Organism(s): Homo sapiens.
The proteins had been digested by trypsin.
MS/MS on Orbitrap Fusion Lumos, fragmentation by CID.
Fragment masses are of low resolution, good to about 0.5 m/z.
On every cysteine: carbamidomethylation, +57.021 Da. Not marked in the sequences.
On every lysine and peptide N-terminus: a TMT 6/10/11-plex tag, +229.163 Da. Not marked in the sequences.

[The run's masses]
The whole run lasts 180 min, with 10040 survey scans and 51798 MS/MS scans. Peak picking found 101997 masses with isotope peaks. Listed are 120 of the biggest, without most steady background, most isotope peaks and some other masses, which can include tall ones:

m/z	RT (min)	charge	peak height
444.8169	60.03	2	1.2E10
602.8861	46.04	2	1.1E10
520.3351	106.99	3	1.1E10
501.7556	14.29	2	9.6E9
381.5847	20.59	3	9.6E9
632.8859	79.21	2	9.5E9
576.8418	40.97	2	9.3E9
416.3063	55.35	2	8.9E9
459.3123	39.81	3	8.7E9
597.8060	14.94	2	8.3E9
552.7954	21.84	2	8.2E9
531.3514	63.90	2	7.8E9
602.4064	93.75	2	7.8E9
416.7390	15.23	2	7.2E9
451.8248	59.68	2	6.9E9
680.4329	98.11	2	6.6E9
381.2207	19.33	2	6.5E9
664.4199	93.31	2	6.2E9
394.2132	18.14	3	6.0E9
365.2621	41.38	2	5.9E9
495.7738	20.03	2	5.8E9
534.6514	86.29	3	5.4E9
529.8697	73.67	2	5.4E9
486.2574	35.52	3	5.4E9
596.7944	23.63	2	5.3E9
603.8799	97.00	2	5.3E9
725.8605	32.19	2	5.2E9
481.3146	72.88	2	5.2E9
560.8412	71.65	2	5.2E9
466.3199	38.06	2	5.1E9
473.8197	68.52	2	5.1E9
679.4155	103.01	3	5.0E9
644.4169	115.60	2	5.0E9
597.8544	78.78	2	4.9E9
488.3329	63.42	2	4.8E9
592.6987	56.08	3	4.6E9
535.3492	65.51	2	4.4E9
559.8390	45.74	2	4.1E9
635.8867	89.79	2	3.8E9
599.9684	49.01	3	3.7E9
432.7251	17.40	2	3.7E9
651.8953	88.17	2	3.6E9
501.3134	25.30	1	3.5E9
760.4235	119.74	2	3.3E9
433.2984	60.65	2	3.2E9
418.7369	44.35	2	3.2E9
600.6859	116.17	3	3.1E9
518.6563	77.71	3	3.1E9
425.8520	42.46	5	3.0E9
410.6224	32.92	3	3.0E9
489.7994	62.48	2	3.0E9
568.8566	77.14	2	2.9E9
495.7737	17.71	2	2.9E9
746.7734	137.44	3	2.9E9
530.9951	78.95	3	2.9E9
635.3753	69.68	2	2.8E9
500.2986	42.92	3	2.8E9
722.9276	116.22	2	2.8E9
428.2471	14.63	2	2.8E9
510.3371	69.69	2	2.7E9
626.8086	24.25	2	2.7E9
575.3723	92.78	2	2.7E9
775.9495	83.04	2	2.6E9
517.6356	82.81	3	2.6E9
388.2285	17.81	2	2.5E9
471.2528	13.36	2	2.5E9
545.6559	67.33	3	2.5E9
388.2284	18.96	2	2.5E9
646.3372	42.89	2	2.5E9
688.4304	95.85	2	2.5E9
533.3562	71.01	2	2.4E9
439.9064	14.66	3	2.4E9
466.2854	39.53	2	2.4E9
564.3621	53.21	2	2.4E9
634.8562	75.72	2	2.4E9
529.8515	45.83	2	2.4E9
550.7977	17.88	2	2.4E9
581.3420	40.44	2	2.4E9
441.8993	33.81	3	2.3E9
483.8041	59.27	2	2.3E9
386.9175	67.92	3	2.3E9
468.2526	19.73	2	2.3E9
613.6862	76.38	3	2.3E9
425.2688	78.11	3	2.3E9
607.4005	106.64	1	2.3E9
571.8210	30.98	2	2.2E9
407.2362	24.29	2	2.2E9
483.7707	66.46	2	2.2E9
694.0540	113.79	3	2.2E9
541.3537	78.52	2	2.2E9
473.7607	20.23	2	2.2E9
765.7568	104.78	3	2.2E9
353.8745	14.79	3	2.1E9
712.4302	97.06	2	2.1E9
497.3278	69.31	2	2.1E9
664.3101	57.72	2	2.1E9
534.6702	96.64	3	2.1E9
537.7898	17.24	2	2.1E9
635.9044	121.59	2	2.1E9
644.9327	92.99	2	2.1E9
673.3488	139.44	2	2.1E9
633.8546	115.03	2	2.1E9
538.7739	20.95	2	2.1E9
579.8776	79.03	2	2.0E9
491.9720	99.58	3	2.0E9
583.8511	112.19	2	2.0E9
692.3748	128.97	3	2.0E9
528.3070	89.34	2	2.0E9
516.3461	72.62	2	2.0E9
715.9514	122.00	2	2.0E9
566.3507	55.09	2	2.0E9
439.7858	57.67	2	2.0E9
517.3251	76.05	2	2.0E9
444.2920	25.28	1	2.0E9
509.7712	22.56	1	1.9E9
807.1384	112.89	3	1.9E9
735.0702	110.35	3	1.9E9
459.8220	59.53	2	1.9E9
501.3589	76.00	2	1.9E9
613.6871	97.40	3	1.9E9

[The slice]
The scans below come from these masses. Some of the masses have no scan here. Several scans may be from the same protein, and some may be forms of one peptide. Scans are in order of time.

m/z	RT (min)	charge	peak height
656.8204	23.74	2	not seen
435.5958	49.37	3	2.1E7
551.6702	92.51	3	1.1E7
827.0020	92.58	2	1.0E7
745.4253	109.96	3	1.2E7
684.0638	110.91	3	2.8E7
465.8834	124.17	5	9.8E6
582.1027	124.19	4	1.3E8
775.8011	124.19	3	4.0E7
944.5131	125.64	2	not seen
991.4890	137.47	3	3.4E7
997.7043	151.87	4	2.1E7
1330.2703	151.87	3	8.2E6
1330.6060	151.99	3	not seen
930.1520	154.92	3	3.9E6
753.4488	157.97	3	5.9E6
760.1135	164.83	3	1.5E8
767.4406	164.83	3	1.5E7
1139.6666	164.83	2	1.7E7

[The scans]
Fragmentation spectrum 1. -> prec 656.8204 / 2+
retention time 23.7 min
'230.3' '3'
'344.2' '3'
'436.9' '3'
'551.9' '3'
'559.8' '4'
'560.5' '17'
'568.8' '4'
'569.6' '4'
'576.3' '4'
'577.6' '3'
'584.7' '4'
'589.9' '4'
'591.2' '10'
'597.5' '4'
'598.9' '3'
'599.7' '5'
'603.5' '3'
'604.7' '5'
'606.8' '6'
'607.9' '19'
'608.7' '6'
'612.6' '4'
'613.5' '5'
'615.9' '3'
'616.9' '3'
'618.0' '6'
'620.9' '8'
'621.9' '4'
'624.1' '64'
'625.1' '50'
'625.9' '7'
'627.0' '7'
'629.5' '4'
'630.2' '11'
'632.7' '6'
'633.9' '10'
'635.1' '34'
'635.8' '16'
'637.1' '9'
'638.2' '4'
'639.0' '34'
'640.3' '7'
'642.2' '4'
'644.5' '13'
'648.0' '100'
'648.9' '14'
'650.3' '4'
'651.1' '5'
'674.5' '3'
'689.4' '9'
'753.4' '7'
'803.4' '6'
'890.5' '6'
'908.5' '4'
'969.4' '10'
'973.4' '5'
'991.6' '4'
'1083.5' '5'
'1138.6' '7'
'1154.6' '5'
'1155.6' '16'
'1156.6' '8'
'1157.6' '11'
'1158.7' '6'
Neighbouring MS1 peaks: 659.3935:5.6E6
Peptide: NSEENSTFR
How sure: 99%
Protein: Protocadherin beta-11 (PCDHB11, Q9Y5F2)
Fragment annotation: 344.2 b1 | 560.5 b3 | 624.1 y5 | 648.0 precursor-H2O 2+ | 689.4 b4 | 753.4 y6 | 803.4 b5 | 890.5 b6 | 969.4 y8 | 973.4 b7-H2O | 991.6 b7 | 1138.6 b8

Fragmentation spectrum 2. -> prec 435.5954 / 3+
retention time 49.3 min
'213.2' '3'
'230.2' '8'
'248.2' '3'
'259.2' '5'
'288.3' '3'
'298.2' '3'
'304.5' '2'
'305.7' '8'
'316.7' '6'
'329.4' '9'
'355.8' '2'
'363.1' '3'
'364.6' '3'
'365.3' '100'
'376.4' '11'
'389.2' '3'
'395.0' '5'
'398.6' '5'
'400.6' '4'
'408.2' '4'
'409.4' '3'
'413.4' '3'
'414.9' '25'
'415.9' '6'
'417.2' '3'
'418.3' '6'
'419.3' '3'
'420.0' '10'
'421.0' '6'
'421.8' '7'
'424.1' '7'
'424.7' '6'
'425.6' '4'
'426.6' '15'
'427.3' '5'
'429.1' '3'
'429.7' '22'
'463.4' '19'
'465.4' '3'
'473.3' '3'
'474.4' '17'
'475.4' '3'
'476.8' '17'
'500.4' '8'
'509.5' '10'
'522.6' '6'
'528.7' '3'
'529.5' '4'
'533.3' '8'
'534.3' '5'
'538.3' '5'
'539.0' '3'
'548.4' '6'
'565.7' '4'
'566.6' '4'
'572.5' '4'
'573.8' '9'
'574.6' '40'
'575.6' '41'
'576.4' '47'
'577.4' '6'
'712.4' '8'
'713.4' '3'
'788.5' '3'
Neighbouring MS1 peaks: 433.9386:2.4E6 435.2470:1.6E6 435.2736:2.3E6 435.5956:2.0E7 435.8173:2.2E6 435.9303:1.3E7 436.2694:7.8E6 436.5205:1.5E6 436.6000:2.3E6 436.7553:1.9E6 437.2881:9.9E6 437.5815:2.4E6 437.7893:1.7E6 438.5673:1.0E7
Peptide: MRPDLSK
How sure: 80%
Protein: Chromodomain-helicase-DNA-binding protein 8 (CHD8, Q9HCK8), if the peptide is right
Fragment annotation: 365.3 b4 2+ | 376.4 y1 | 429.7 precursor-H2O 3+ | 463.4 y2 | 576.4 y3 | 577.4 y3 M+1 | 788.5 y5

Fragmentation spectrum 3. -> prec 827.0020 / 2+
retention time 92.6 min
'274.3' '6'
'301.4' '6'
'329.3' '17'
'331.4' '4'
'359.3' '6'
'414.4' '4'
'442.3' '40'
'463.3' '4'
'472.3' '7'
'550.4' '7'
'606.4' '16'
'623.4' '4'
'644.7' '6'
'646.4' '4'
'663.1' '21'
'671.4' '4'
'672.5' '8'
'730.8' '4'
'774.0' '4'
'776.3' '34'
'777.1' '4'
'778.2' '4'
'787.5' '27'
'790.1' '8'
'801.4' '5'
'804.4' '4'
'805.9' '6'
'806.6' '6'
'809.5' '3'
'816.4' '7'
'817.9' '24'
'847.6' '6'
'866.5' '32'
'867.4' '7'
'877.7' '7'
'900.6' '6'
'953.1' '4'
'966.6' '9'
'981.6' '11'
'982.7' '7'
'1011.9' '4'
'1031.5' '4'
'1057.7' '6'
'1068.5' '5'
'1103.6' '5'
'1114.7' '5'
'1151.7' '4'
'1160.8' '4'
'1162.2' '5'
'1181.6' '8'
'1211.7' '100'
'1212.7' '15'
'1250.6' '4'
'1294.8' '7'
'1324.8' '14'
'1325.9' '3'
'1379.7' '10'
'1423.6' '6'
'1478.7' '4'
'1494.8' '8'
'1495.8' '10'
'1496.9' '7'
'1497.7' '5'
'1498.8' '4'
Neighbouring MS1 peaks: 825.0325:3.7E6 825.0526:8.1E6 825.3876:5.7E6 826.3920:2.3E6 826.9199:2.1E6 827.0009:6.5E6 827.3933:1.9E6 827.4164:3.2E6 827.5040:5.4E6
Peptide: VLPGPIAPESSK
How sure: 99%
Protein: Chromodomain-helicase-DNA-binding protein 8 (CHD8, Q9HCK8)
Fragment annotation: 329.3 b1 | 359.3 y1-NH3 | 414.4 a2 | 442.3 b2 | 463.3 y2 | 550.4 y3 | 606.4 y10 2+ | 663.1 y11 2+ | 776.3 y5 | 806.6 b6 | 817.9 precursor-H2O 2+ | 877.7 b7 | 1057.7 y8 | 1103.6 b9 | 1114.7 y9 | 1211.7 y10 | 1212.7 y10 M+1 | 1324.8 y11 | 1325.9 y11 M+1

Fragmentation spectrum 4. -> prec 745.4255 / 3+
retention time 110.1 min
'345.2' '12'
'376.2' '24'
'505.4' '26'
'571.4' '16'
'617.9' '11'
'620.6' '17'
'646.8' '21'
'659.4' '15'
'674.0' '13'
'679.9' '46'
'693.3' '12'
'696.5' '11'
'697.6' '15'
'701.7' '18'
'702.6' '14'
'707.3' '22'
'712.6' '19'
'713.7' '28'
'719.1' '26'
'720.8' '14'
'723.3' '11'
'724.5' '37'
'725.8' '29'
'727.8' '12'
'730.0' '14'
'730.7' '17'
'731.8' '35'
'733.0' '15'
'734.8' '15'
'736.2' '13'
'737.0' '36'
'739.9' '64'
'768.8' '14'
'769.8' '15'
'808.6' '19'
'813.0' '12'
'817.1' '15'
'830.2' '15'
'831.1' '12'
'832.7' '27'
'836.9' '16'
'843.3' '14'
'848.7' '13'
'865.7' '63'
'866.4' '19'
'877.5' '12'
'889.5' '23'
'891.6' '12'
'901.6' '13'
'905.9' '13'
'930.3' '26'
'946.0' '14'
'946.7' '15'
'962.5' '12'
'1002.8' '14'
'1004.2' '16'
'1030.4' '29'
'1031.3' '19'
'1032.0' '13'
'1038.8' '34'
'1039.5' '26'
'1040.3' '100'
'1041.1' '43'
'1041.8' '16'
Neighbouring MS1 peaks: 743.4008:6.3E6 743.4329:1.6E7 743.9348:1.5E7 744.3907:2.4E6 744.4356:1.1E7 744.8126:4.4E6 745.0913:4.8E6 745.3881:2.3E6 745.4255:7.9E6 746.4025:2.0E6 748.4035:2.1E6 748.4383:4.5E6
Peptide: DILMQIGKQEDEK
How sure: 99%
Protein: Dimethyladenosine transferase 2, mitochondrial (TFB2M, Q9H5Q4)
Fragment annotation: 345.2 b1 | 376.2 y1 | 505.4 y2 | 571.4 b3 | 617.9 y6 2+ | 679.9 b8 2+ | 832.7 y10 2+ | 865.7 b11 2+ | 877.5 y5 | 930.3 b12 2+

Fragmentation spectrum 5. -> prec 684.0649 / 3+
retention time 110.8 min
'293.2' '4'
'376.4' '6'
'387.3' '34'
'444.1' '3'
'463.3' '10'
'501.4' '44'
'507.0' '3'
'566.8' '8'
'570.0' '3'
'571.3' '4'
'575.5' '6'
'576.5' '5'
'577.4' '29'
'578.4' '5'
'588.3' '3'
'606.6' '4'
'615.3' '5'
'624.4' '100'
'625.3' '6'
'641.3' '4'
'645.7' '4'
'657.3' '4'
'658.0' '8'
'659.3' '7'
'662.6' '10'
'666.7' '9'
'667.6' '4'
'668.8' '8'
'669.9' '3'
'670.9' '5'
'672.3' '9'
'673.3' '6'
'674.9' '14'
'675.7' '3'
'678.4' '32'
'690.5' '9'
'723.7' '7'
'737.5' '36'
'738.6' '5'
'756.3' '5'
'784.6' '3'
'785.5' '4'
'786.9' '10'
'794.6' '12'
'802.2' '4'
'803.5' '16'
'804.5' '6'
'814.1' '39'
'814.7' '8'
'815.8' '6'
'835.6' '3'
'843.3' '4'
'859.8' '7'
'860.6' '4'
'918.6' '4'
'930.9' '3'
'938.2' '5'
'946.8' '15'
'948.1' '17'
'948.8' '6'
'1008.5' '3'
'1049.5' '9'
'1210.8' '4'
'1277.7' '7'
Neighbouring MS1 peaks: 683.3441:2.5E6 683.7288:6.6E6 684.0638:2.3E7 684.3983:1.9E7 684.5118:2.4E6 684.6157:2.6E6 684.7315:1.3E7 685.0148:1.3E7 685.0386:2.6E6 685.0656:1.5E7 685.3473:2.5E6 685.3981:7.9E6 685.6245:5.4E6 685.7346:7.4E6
Peptide: KADLDMDLLNSK
How sure: 99%
Protein: Chromodomain-helicase-DNA-binding protein 8 (CHD8, Q9HCK8)
Fragment annotation: 376.4 y1 | 387.3 b3 2+ | 463.3 y2 | 501.4 b5 2+ | 566.8 b6 2+ | 577.4 y3 | 578.4 y3 M+1 | 624.4 b7 2+ | 678.4 precursor-H2O 3+ | 690.5 y4 | 737.5 b9 2+ | 794.6 b10 2+ | 803.5 y5 | 804.5 y5 M+1 | 918.6 y6 | 1049.5 y7 | 1277.7 y9

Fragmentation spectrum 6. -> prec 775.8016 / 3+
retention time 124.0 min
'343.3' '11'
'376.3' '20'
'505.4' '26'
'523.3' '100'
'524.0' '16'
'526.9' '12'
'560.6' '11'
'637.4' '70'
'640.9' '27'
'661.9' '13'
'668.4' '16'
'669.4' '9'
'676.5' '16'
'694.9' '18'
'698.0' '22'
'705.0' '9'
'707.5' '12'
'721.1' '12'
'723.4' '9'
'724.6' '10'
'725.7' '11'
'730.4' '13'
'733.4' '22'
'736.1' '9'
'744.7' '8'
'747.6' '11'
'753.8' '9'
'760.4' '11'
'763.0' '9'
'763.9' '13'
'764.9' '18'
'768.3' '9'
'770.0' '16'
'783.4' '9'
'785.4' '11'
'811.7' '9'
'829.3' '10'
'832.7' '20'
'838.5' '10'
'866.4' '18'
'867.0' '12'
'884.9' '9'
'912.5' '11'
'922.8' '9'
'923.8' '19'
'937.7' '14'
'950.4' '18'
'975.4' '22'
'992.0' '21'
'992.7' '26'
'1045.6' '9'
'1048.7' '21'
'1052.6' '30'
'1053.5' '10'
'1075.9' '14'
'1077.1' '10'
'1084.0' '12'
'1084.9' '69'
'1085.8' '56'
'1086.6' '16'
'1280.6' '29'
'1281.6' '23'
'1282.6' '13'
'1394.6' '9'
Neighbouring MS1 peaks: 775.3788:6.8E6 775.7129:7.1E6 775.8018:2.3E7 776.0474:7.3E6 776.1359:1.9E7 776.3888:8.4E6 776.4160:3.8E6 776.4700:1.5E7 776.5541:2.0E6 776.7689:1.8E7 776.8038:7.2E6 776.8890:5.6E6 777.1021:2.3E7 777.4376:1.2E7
Peptide: LHNMIVDLDNVVKK
How sure: 99%
Protein: MICOS complex subunit MIC60 (IMMT, Q16891)
Fragment annotation: 343.3 b1 | 376.3 y1 | 523.3 y5 2+ | 526.9 b7 2+ | 637.4 y7 2+ | 640.9 b9 2+ | 694.9 y8 2+ | 698.0 b10 2+ | 707.5 b4-H2O | 733.4 y2 | 744.7 y9 2+ | 747.6 b11 2+ | 770.0 precursor-H2O 3+ | 832.7 y3 | 838.5 b5 | 867.0 y11 2+ | 923.8 y12 2+ | 937.7 b6 | 975.4 b13 2+ | 992.0 y13 2+ | 1045.6 y5 | 1052.6 b7 | 1053.5 b7 M+1 | 1280.6 b9 | 1281.6 b9 M+1 | 1394.6 b10

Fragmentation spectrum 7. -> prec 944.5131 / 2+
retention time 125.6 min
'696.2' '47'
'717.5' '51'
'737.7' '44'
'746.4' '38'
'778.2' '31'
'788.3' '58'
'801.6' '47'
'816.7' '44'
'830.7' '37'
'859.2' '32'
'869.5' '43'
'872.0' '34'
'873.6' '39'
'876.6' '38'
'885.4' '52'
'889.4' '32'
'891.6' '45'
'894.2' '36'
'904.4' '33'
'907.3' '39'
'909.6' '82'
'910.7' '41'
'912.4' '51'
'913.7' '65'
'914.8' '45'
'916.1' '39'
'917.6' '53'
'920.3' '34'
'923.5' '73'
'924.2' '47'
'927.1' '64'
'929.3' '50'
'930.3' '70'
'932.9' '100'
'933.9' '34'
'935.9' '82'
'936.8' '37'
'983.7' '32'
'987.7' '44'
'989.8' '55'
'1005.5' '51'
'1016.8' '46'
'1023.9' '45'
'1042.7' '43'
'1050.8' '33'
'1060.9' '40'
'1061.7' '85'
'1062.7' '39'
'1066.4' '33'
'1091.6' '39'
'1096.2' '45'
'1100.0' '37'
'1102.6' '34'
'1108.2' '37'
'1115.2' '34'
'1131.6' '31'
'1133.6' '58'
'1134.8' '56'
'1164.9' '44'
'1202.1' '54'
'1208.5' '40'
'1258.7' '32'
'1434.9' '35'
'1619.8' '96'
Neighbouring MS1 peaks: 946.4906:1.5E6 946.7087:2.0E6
Peptide: unassigned

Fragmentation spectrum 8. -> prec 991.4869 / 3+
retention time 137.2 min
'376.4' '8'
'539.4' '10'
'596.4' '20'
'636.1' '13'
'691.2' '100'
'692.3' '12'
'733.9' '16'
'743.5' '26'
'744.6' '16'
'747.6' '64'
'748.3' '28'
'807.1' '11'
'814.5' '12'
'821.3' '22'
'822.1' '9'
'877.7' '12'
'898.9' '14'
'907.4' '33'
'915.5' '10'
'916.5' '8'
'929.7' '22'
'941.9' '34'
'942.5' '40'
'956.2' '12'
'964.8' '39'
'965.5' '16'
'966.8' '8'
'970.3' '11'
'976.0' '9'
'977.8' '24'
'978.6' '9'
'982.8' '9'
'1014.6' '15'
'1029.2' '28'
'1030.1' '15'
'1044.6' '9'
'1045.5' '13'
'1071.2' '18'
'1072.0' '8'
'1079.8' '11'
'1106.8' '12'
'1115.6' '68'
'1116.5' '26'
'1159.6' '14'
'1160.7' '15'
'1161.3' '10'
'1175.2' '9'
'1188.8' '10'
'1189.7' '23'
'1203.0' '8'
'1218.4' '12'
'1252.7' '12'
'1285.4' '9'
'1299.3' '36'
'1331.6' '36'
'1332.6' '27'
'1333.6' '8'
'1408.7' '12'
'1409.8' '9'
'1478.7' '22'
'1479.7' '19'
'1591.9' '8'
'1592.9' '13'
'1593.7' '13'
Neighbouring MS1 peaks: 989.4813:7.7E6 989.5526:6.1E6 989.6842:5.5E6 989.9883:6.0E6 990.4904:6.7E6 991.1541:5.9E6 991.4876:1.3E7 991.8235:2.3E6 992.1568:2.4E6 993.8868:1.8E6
Peptide: TFFPEYTHQ[Deamidated]LFGDDETAFGYK
How sure: 65%
Also possible: TFFPEYTHQLFGDDETAFGYK selected as M+1 (25%)
Protein: Histone acetyltransferase type B catalytic subunit (HAT1, O14929)
Fragment annotation, assuming the first: 376.4 y1 | 539.4 y2 | 596.4 y3 | 691.2 b9 2+ | 743.5 y4 | 747.6 b10 2+ | 814.5 y5 | 907.4 b13 2+ | 915.5 y6 | 929.7 y14 2+ | 964.8 b14 2+ | 1014.6 b6 | 1044.6 y7 | 1071.2 b16-H2O 2+ | 1115.6 b7 or b17 2+ | 1159.6 y8 | 1252.7 b8 | 1299.3 b20 2+ | 1331.6 y10 | 1332.6 y10 M+1 | 1478.7 y11 | 1479.7 y11 M+1 | 1591.9 y12

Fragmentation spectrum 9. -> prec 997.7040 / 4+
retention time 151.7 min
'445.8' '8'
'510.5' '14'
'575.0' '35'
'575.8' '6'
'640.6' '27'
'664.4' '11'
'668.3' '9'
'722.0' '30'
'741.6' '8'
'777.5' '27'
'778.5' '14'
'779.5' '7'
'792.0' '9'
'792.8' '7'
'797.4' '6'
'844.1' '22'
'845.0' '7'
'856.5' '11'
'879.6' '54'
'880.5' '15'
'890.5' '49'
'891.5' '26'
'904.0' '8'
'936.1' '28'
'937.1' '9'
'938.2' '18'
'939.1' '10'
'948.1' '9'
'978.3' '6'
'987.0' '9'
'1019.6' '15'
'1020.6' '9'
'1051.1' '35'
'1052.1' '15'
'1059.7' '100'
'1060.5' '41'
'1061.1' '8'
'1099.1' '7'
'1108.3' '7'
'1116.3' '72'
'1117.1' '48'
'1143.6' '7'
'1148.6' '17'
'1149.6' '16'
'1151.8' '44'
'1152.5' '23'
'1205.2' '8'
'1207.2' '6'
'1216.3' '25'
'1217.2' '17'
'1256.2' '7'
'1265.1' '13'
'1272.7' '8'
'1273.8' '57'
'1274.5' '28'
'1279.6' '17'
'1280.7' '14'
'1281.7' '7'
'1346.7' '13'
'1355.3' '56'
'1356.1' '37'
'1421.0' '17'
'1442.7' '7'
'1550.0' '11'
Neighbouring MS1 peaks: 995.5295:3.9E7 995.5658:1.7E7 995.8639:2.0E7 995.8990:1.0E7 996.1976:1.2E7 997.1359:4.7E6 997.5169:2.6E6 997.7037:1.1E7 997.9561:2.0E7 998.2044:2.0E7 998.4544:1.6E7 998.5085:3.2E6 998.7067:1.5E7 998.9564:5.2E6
Peptide: AEAYLIEEMYDEAIQDYETAQEHNENDQQIR
How sure: 99%
Protein: DnaJ homolog subfamily C member 3 (DNAJC3, Q13217)
Fragment annotation: 445.8 b6 2+ | 510.5 b7 2+ | 575.0 b8 2+ | 640.6 b9 2+ | 664.4 b4 | 722.0 b10 2+ | 741.6 y12 2+ | 777.5 b5 | 778.5 b5 M+1 | 792.0 y13 2+ | 856.5 y14 2+ | 879.6 b13 2+ | 890.5 b6 | 891.5 b6 M+1 | 904.0 y22 3+ | 936.1 b14 2+ | 938.2 y15 2+ | 1019.6 b7 | 1020.6 b7 M+1 | 1059.7 y17 2+ | 1116.3 y18 2+ | 1148.6 b8 | 1149.6 b8 M+1 | 1151.8 y19 2+ | 1207.2 y20-H2O 2+ | 1216.3 y20 2+ | 1273.8 y21 2+ | 1279.6 b9 | 1280.7 b9 M+1 | 1355.3 y22 2+ | 1421.0 y23 2+ | 1442.7 b10 | 1550.0 y25 2+

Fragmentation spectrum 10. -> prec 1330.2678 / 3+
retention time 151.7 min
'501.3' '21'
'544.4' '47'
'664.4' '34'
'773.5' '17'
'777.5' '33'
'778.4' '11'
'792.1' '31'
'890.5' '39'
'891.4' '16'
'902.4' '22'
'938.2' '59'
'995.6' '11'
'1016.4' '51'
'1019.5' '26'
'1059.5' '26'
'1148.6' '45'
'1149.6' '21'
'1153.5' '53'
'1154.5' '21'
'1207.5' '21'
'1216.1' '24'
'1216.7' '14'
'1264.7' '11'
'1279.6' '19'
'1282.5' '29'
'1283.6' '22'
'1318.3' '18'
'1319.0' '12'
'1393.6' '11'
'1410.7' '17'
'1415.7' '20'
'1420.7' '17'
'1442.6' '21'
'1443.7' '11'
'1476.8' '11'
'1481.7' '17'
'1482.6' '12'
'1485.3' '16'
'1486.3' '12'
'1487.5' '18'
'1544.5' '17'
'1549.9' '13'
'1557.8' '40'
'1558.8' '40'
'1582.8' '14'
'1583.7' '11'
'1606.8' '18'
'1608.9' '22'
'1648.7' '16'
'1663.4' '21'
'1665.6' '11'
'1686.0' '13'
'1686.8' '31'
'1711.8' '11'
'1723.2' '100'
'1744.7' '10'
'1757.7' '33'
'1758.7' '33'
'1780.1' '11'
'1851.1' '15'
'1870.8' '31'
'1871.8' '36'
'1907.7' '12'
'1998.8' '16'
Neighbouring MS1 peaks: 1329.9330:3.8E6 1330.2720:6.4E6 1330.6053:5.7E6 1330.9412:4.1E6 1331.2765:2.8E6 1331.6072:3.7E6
Relative to scan 9, this peptide measures about 0.99 Da heavier. Shared peaks include that scan's b6, b7, b8, b9, b10, y13 2+, y15 2+ and y20 2+.
Peptide: AEAYLIEEMYDEAIQ[Deamidated]DYETAQEHNENDQQIR
How sure: 70%
Also possible: AEAYLIEEMYDEAIQDYETAQEHNENDQQIR selected as M+1 (10%)
Protein: DnaJ homolog subfamily C member 3 (DNAJC3, Q13217), if the peptide is right
Fragment annotation, assuming the first: 501.3 b3 | 544.4 y4 | 664.4 b4 | 773.5 y6 | 777.5 b5 | 778.4 b5 M+1 | 792.1 y13 2+ | 890.5 b6 | 891.4 b6 M+1 | 902.4 y7 | 938.2 y15 2+ | 995.6 y16 2+ | 1016.4 y8 | 1019.5 b7 | 1148.6 b8 | 1149.6 b8 M+1 | 1153.5 y9 | 1154.5 y9 M+1 | 1207.5 y20-H2O 2+ | 1216.7 y20 2+ | 1279.6 b9 | 1282.5 y10 | 1283.6 y10 M+1 | 1393.6 y11-NH3 | 1410.7 y11 | 1442.6 b10 | 1443.7 b10 M+1 | 1476.8 y24-H2O 2+ | 1481.7 y12 | 1482.6 y12 M+1 | 1487.5 b23 2+ | 1544.5 b24 2+ | 1557.8 b11 | 1558.8 b11 M+1 | 1582.8 y13 | 1583.7 y13 M+1 | 1606.8 y26 2+ | 1608.9 b25 2+ | 1663.4 y27 2+ | 1665.6 b26 2+ | 1686.8 b12 | 1711.8 y14 | 1723.2 b27 2+ | 1744.7 y28 2+ | 1757.7 b13 | 1758.7 b13 M+1 | 1780.1 y29 2+ | 1851.1 b29 2+ | 1870.8 b14 | 1871.8 b14 M+1 | 1907.7 b30 2+

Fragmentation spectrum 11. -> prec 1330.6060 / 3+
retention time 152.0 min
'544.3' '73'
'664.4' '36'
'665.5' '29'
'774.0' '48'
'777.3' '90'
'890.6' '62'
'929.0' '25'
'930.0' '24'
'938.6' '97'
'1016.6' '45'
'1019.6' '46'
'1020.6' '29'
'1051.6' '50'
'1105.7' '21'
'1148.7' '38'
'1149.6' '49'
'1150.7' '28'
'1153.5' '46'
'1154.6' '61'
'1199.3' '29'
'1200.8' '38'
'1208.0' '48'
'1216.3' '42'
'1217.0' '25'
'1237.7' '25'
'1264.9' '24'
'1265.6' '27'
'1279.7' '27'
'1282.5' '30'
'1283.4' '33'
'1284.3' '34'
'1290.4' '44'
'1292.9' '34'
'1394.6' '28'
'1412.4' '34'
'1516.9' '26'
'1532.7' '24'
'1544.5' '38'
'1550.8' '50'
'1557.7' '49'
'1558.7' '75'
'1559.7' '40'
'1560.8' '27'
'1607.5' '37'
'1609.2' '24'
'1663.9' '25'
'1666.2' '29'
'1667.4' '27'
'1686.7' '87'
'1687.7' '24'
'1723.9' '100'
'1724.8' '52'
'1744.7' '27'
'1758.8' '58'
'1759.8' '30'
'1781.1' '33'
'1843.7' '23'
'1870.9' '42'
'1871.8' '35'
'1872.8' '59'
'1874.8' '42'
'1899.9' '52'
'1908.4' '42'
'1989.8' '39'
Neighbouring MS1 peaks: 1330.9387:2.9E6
Peptide: AEAYLIEEMYDEAIQDYETAQEHNENDQQIR selected as M+2
How sure: 95%
Protein: DnaJ homolog subfamily C member 3 (DNAJC3, Q13217)
Fragment annotation: 544.3 y4 | 777.3 b5 | 890.6 b6 | 929.0 y15-H2O 2+ | 1016.6 y8 | 1019.6 b7 | 1020.6 b7 M+1 | 1148.7 b8 | 1153.5 y9 | 1216.3 y20 2+ | 1279.7 b9 | 1282.5 y10 | 1557.7 b11 | 1686.7 b12 | 1687.7 b12 M+1 | 1744.7 y28 2+ | 1870.9 b14 | 1871.8 b14 M+1 | 1874.8 y15 | 1989.8 y16

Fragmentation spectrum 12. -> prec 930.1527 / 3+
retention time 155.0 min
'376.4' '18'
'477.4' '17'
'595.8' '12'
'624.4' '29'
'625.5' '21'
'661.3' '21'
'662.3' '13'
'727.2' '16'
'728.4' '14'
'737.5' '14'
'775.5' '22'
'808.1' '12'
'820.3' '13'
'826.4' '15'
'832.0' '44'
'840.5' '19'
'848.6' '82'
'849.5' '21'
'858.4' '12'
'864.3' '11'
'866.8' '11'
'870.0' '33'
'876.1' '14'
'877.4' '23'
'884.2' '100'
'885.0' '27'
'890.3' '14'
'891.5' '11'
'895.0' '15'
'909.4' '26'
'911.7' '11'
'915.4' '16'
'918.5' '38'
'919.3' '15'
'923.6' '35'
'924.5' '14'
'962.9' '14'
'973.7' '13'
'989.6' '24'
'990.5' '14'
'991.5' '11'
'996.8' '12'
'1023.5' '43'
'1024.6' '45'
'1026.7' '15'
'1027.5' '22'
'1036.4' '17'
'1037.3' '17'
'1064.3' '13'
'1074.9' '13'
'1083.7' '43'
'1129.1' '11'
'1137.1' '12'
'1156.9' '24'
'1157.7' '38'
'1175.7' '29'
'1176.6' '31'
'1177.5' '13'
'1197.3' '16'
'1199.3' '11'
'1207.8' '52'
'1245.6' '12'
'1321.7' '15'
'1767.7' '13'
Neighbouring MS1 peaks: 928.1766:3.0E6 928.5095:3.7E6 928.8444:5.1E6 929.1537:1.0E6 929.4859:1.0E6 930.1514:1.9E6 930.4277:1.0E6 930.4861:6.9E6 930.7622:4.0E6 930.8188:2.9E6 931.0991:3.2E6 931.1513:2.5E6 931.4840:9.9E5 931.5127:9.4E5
Peptide: YTPAIDVWSCGCILGELFTK
How sure: 99%
Protein: Cyclin-dependent kinase 12 (CDK12, Q9NYV4) (or a close relative)
Fragment annotation: 376.4 y1 | 477.4 y2 | 624.4 y3 | 737.5 y4 | 775.5 b5 | 820.3 b12 2+ | 877.4 b13 2+ | 923.6 y6 | 924.5 y6 M+1 | 989.6 b7 | 990.5 b7 M+1 | 1026.7 b16 2+ | 1064.3 y16 2+ | 1156.9 b18 2+ | 1157.7 b8-H2O | 1175.7 b8

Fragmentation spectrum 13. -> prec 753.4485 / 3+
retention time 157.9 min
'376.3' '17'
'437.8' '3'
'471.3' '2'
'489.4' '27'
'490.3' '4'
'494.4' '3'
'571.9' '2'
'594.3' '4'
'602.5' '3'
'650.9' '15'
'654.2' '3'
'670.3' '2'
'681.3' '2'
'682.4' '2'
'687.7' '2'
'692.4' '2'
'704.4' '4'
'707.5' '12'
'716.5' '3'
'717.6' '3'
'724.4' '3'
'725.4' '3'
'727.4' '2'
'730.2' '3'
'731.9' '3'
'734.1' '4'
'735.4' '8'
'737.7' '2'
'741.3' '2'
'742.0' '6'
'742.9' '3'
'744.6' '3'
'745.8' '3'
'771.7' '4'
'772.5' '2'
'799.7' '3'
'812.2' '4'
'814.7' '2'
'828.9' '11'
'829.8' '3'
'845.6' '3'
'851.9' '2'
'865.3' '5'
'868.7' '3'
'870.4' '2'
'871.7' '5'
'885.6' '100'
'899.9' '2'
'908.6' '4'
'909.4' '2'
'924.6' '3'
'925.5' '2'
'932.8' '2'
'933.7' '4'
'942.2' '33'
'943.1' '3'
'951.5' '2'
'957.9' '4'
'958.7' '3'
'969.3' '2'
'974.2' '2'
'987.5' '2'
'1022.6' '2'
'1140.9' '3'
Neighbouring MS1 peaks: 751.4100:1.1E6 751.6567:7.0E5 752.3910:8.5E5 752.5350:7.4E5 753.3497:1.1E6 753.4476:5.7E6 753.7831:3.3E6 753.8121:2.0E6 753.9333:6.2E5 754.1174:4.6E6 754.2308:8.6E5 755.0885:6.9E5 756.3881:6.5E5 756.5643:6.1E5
Peptide: VSTSQAAIAELLENIIK
How sure: 99%
Protein: DEP domain-containing protein 1A (DEPDC1, Q5TB30)
Fragment annotation: 376.3 y1 | 489.4 y2 | 490.3 y2 M+1 | 602.5 y3 | 650.9 b11 2+ | 707.5 b12 2+ | 716.5 y4 | 828.9 b14 2+ | 845.6 y5 | 871.7 y14 2+ | 885.6 b15 2+ | 942.2 b16 2+ | 987.5 b8

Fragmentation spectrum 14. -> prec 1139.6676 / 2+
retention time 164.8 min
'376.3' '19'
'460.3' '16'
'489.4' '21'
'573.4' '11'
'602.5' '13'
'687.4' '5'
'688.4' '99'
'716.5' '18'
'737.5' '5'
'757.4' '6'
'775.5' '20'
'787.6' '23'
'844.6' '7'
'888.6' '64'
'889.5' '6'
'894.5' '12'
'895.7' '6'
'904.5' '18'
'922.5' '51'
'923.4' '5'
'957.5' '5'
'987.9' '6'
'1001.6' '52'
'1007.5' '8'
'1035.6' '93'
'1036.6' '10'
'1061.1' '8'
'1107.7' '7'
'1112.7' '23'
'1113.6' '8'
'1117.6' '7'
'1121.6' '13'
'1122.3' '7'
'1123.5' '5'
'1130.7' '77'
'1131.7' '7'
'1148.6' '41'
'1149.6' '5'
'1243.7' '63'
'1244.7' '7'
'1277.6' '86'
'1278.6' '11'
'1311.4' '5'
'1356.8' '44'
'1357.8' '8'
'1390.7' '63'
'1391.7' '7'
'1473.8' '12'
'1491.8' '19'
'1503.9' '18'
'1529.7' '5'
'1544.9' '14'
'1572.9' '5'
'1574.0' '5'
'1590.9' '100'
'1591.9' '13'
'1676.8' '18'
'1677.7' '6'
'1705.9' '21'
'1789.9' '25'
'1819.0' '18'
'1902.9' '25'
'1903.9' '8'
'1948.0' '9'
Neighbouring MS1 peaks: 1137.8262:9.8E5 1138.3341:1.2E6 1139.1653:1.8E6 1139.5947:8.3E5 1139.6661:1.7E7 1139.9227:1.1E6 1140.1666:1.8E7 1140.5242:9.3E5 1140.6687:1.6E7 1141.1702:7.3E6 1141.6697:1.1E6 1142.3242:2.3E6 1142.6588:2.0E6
Peptide: TELDSFLIEITANILK
How sure: 99%
Protein: 6-phosphogluconate dehydrogenase, decarboxylating (PGD, P52209)
Fragment annotation: 376.3 y1 | 460.3 b2 | 489.4 y2 | 573.4 b3 | 602.5 y3 | 688.4 b4 | 716.5 y4 | 757.4 b5-H2O | 775.5 b5 | 787.6 y5 | 844.6 y13-H2O 2+ | 888.6 y6 | 889.5 y6 M+1 | 894.5 a6 | 904.5 b6-H2O | 922.5 b6 | 923.4 b6 M+1 | 1001.6 y7 | 1007.5 a7 | 1035.6 b7 | 1036.6 b7 M+1 | 1112.7 y8-H2O | 1148.6 b8 | 1149.6 b8 M+1 | 1243.7 y9 | 1244.7 y9 M+1 | 1277.6 b9 | 1278.6 b9 M+1 | 1356.8 y10 | 1357.8 y10 M+1 | 1390.7 b10 | 1391.7 b10 M+1 | 1473.8 b11-H2O | 1491.8 b11 | 1503.9 y11 | 1544.9 b12-H2O | 1572.9 y12-H2O | 1590.9 y12 | 1591.9 y12 M+1 | 1676.8 b13 | 1677.7 b13 M+1 | 1705.9 y13 | 1789.9 b14 | 1819.0 y14 | 1902.9 b15 | 1903.9 b15 M+1 | 1948.0 y15

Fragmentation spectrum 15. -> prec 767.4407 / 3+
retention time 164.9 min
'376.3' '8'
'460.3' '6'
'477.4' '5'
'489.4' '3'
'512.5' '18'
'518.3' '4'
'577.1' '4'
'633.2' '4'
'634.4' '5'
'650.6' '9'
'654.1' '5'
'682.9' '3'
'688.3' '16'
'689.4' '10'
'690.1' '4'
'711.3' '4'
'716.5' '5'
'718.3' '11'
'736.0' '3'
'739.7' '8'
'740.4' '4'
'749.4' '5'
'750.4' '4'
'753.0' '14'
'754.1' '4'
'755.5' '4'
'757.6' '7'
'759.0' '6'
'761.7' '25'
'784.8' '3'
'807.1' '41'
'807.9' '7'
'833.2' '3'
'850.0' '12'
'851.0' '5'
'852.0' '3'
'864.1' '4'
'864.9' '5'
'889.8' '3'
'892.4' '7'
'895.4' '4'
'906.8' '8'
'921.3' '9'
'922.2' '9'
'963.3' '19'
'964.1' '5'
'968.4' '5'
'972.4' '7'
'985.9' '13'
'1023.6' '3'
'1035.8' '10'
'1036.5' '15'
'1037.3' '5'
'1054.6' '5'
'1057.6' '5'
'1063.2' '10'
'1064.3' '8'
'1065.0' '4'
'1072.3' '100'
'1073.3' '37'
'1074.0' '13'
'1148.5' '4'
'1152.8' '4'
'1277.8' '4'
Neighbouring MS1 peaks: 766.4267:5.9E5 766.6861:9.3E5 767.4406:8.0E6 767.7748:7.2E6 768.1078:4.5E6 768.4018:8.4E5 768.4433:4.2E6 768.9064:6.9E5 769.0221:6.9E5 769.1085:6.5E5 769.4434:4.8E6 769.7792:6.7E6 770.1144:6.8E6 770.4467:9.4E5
Peptide: none found

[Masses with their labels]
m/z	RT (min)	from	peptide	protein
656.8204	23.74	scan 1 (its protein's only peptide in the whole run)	NSEENSTFR	PCDHB11 (rests on one peptide)
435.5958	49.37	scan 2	MRPDLSK (uncertain)	CHD8, if the peptide is right
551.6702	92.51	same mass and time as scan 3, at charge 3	VLPGPIAPESSK	CHD8
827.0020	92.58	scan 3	VLPGPIAPESSK	CHD8
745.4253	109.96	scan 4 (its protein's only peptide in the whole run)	DILMQIGKQEDEK	TFB2M (rests on one peptide)
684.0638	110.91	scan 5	KADLDMDLLNSK	CHD8
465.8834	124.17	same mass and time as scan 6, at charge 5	LHNMIVDLDNVVKK	IMMT
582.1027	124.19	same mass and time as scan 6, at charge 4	LHNMIVDLDNVVKK	IMMT
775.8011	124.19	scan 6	LHNMIVDLDNVVKK	IMMT
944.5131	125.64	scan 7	unknown	-
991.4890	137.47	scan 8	TFFPEYTHQ[Deamidated]LFGDDETAFGYK (uncertain)	HAT1
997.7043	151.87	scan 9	AEAYLIEEMYDEAIQDYETAQEHNENDQQIR	DNAJC3
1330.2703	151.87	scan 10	AEAYLIEEMYDEAIQ[Deamidated]DYETAQEHNENDQQIR (uncertain)	DNAJC3, if the peptide is right
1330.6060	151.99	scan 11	AEAYLIEEMYDEAIQDYETAQEHNENDQQIR selected as M+2	DNAJC3
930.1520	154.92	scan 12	YTPAIDVWSCGCILGELFTK	CDK12 (or a close relative)
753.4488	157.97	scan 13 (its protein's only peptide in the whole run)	VSTSQAAIAELLENIIK	DEPDC1 (rests on one peptide)
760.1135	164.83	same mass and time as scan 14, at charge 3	TELDSFLIEITANILK	PGD
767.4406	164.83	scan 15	unknown	-
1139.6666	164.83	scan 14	TELDSFLIEITANILK	PGD

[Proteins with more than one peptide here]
- Scans 3 and 5: 2 peptides of Chromodomain-helicase-DNA-binding protein 8 (CHD8, Q9HCK8). These scans cover residues 1380-1391 and 2405-2416 of its 2581 residues. Scan 2 may belong here too.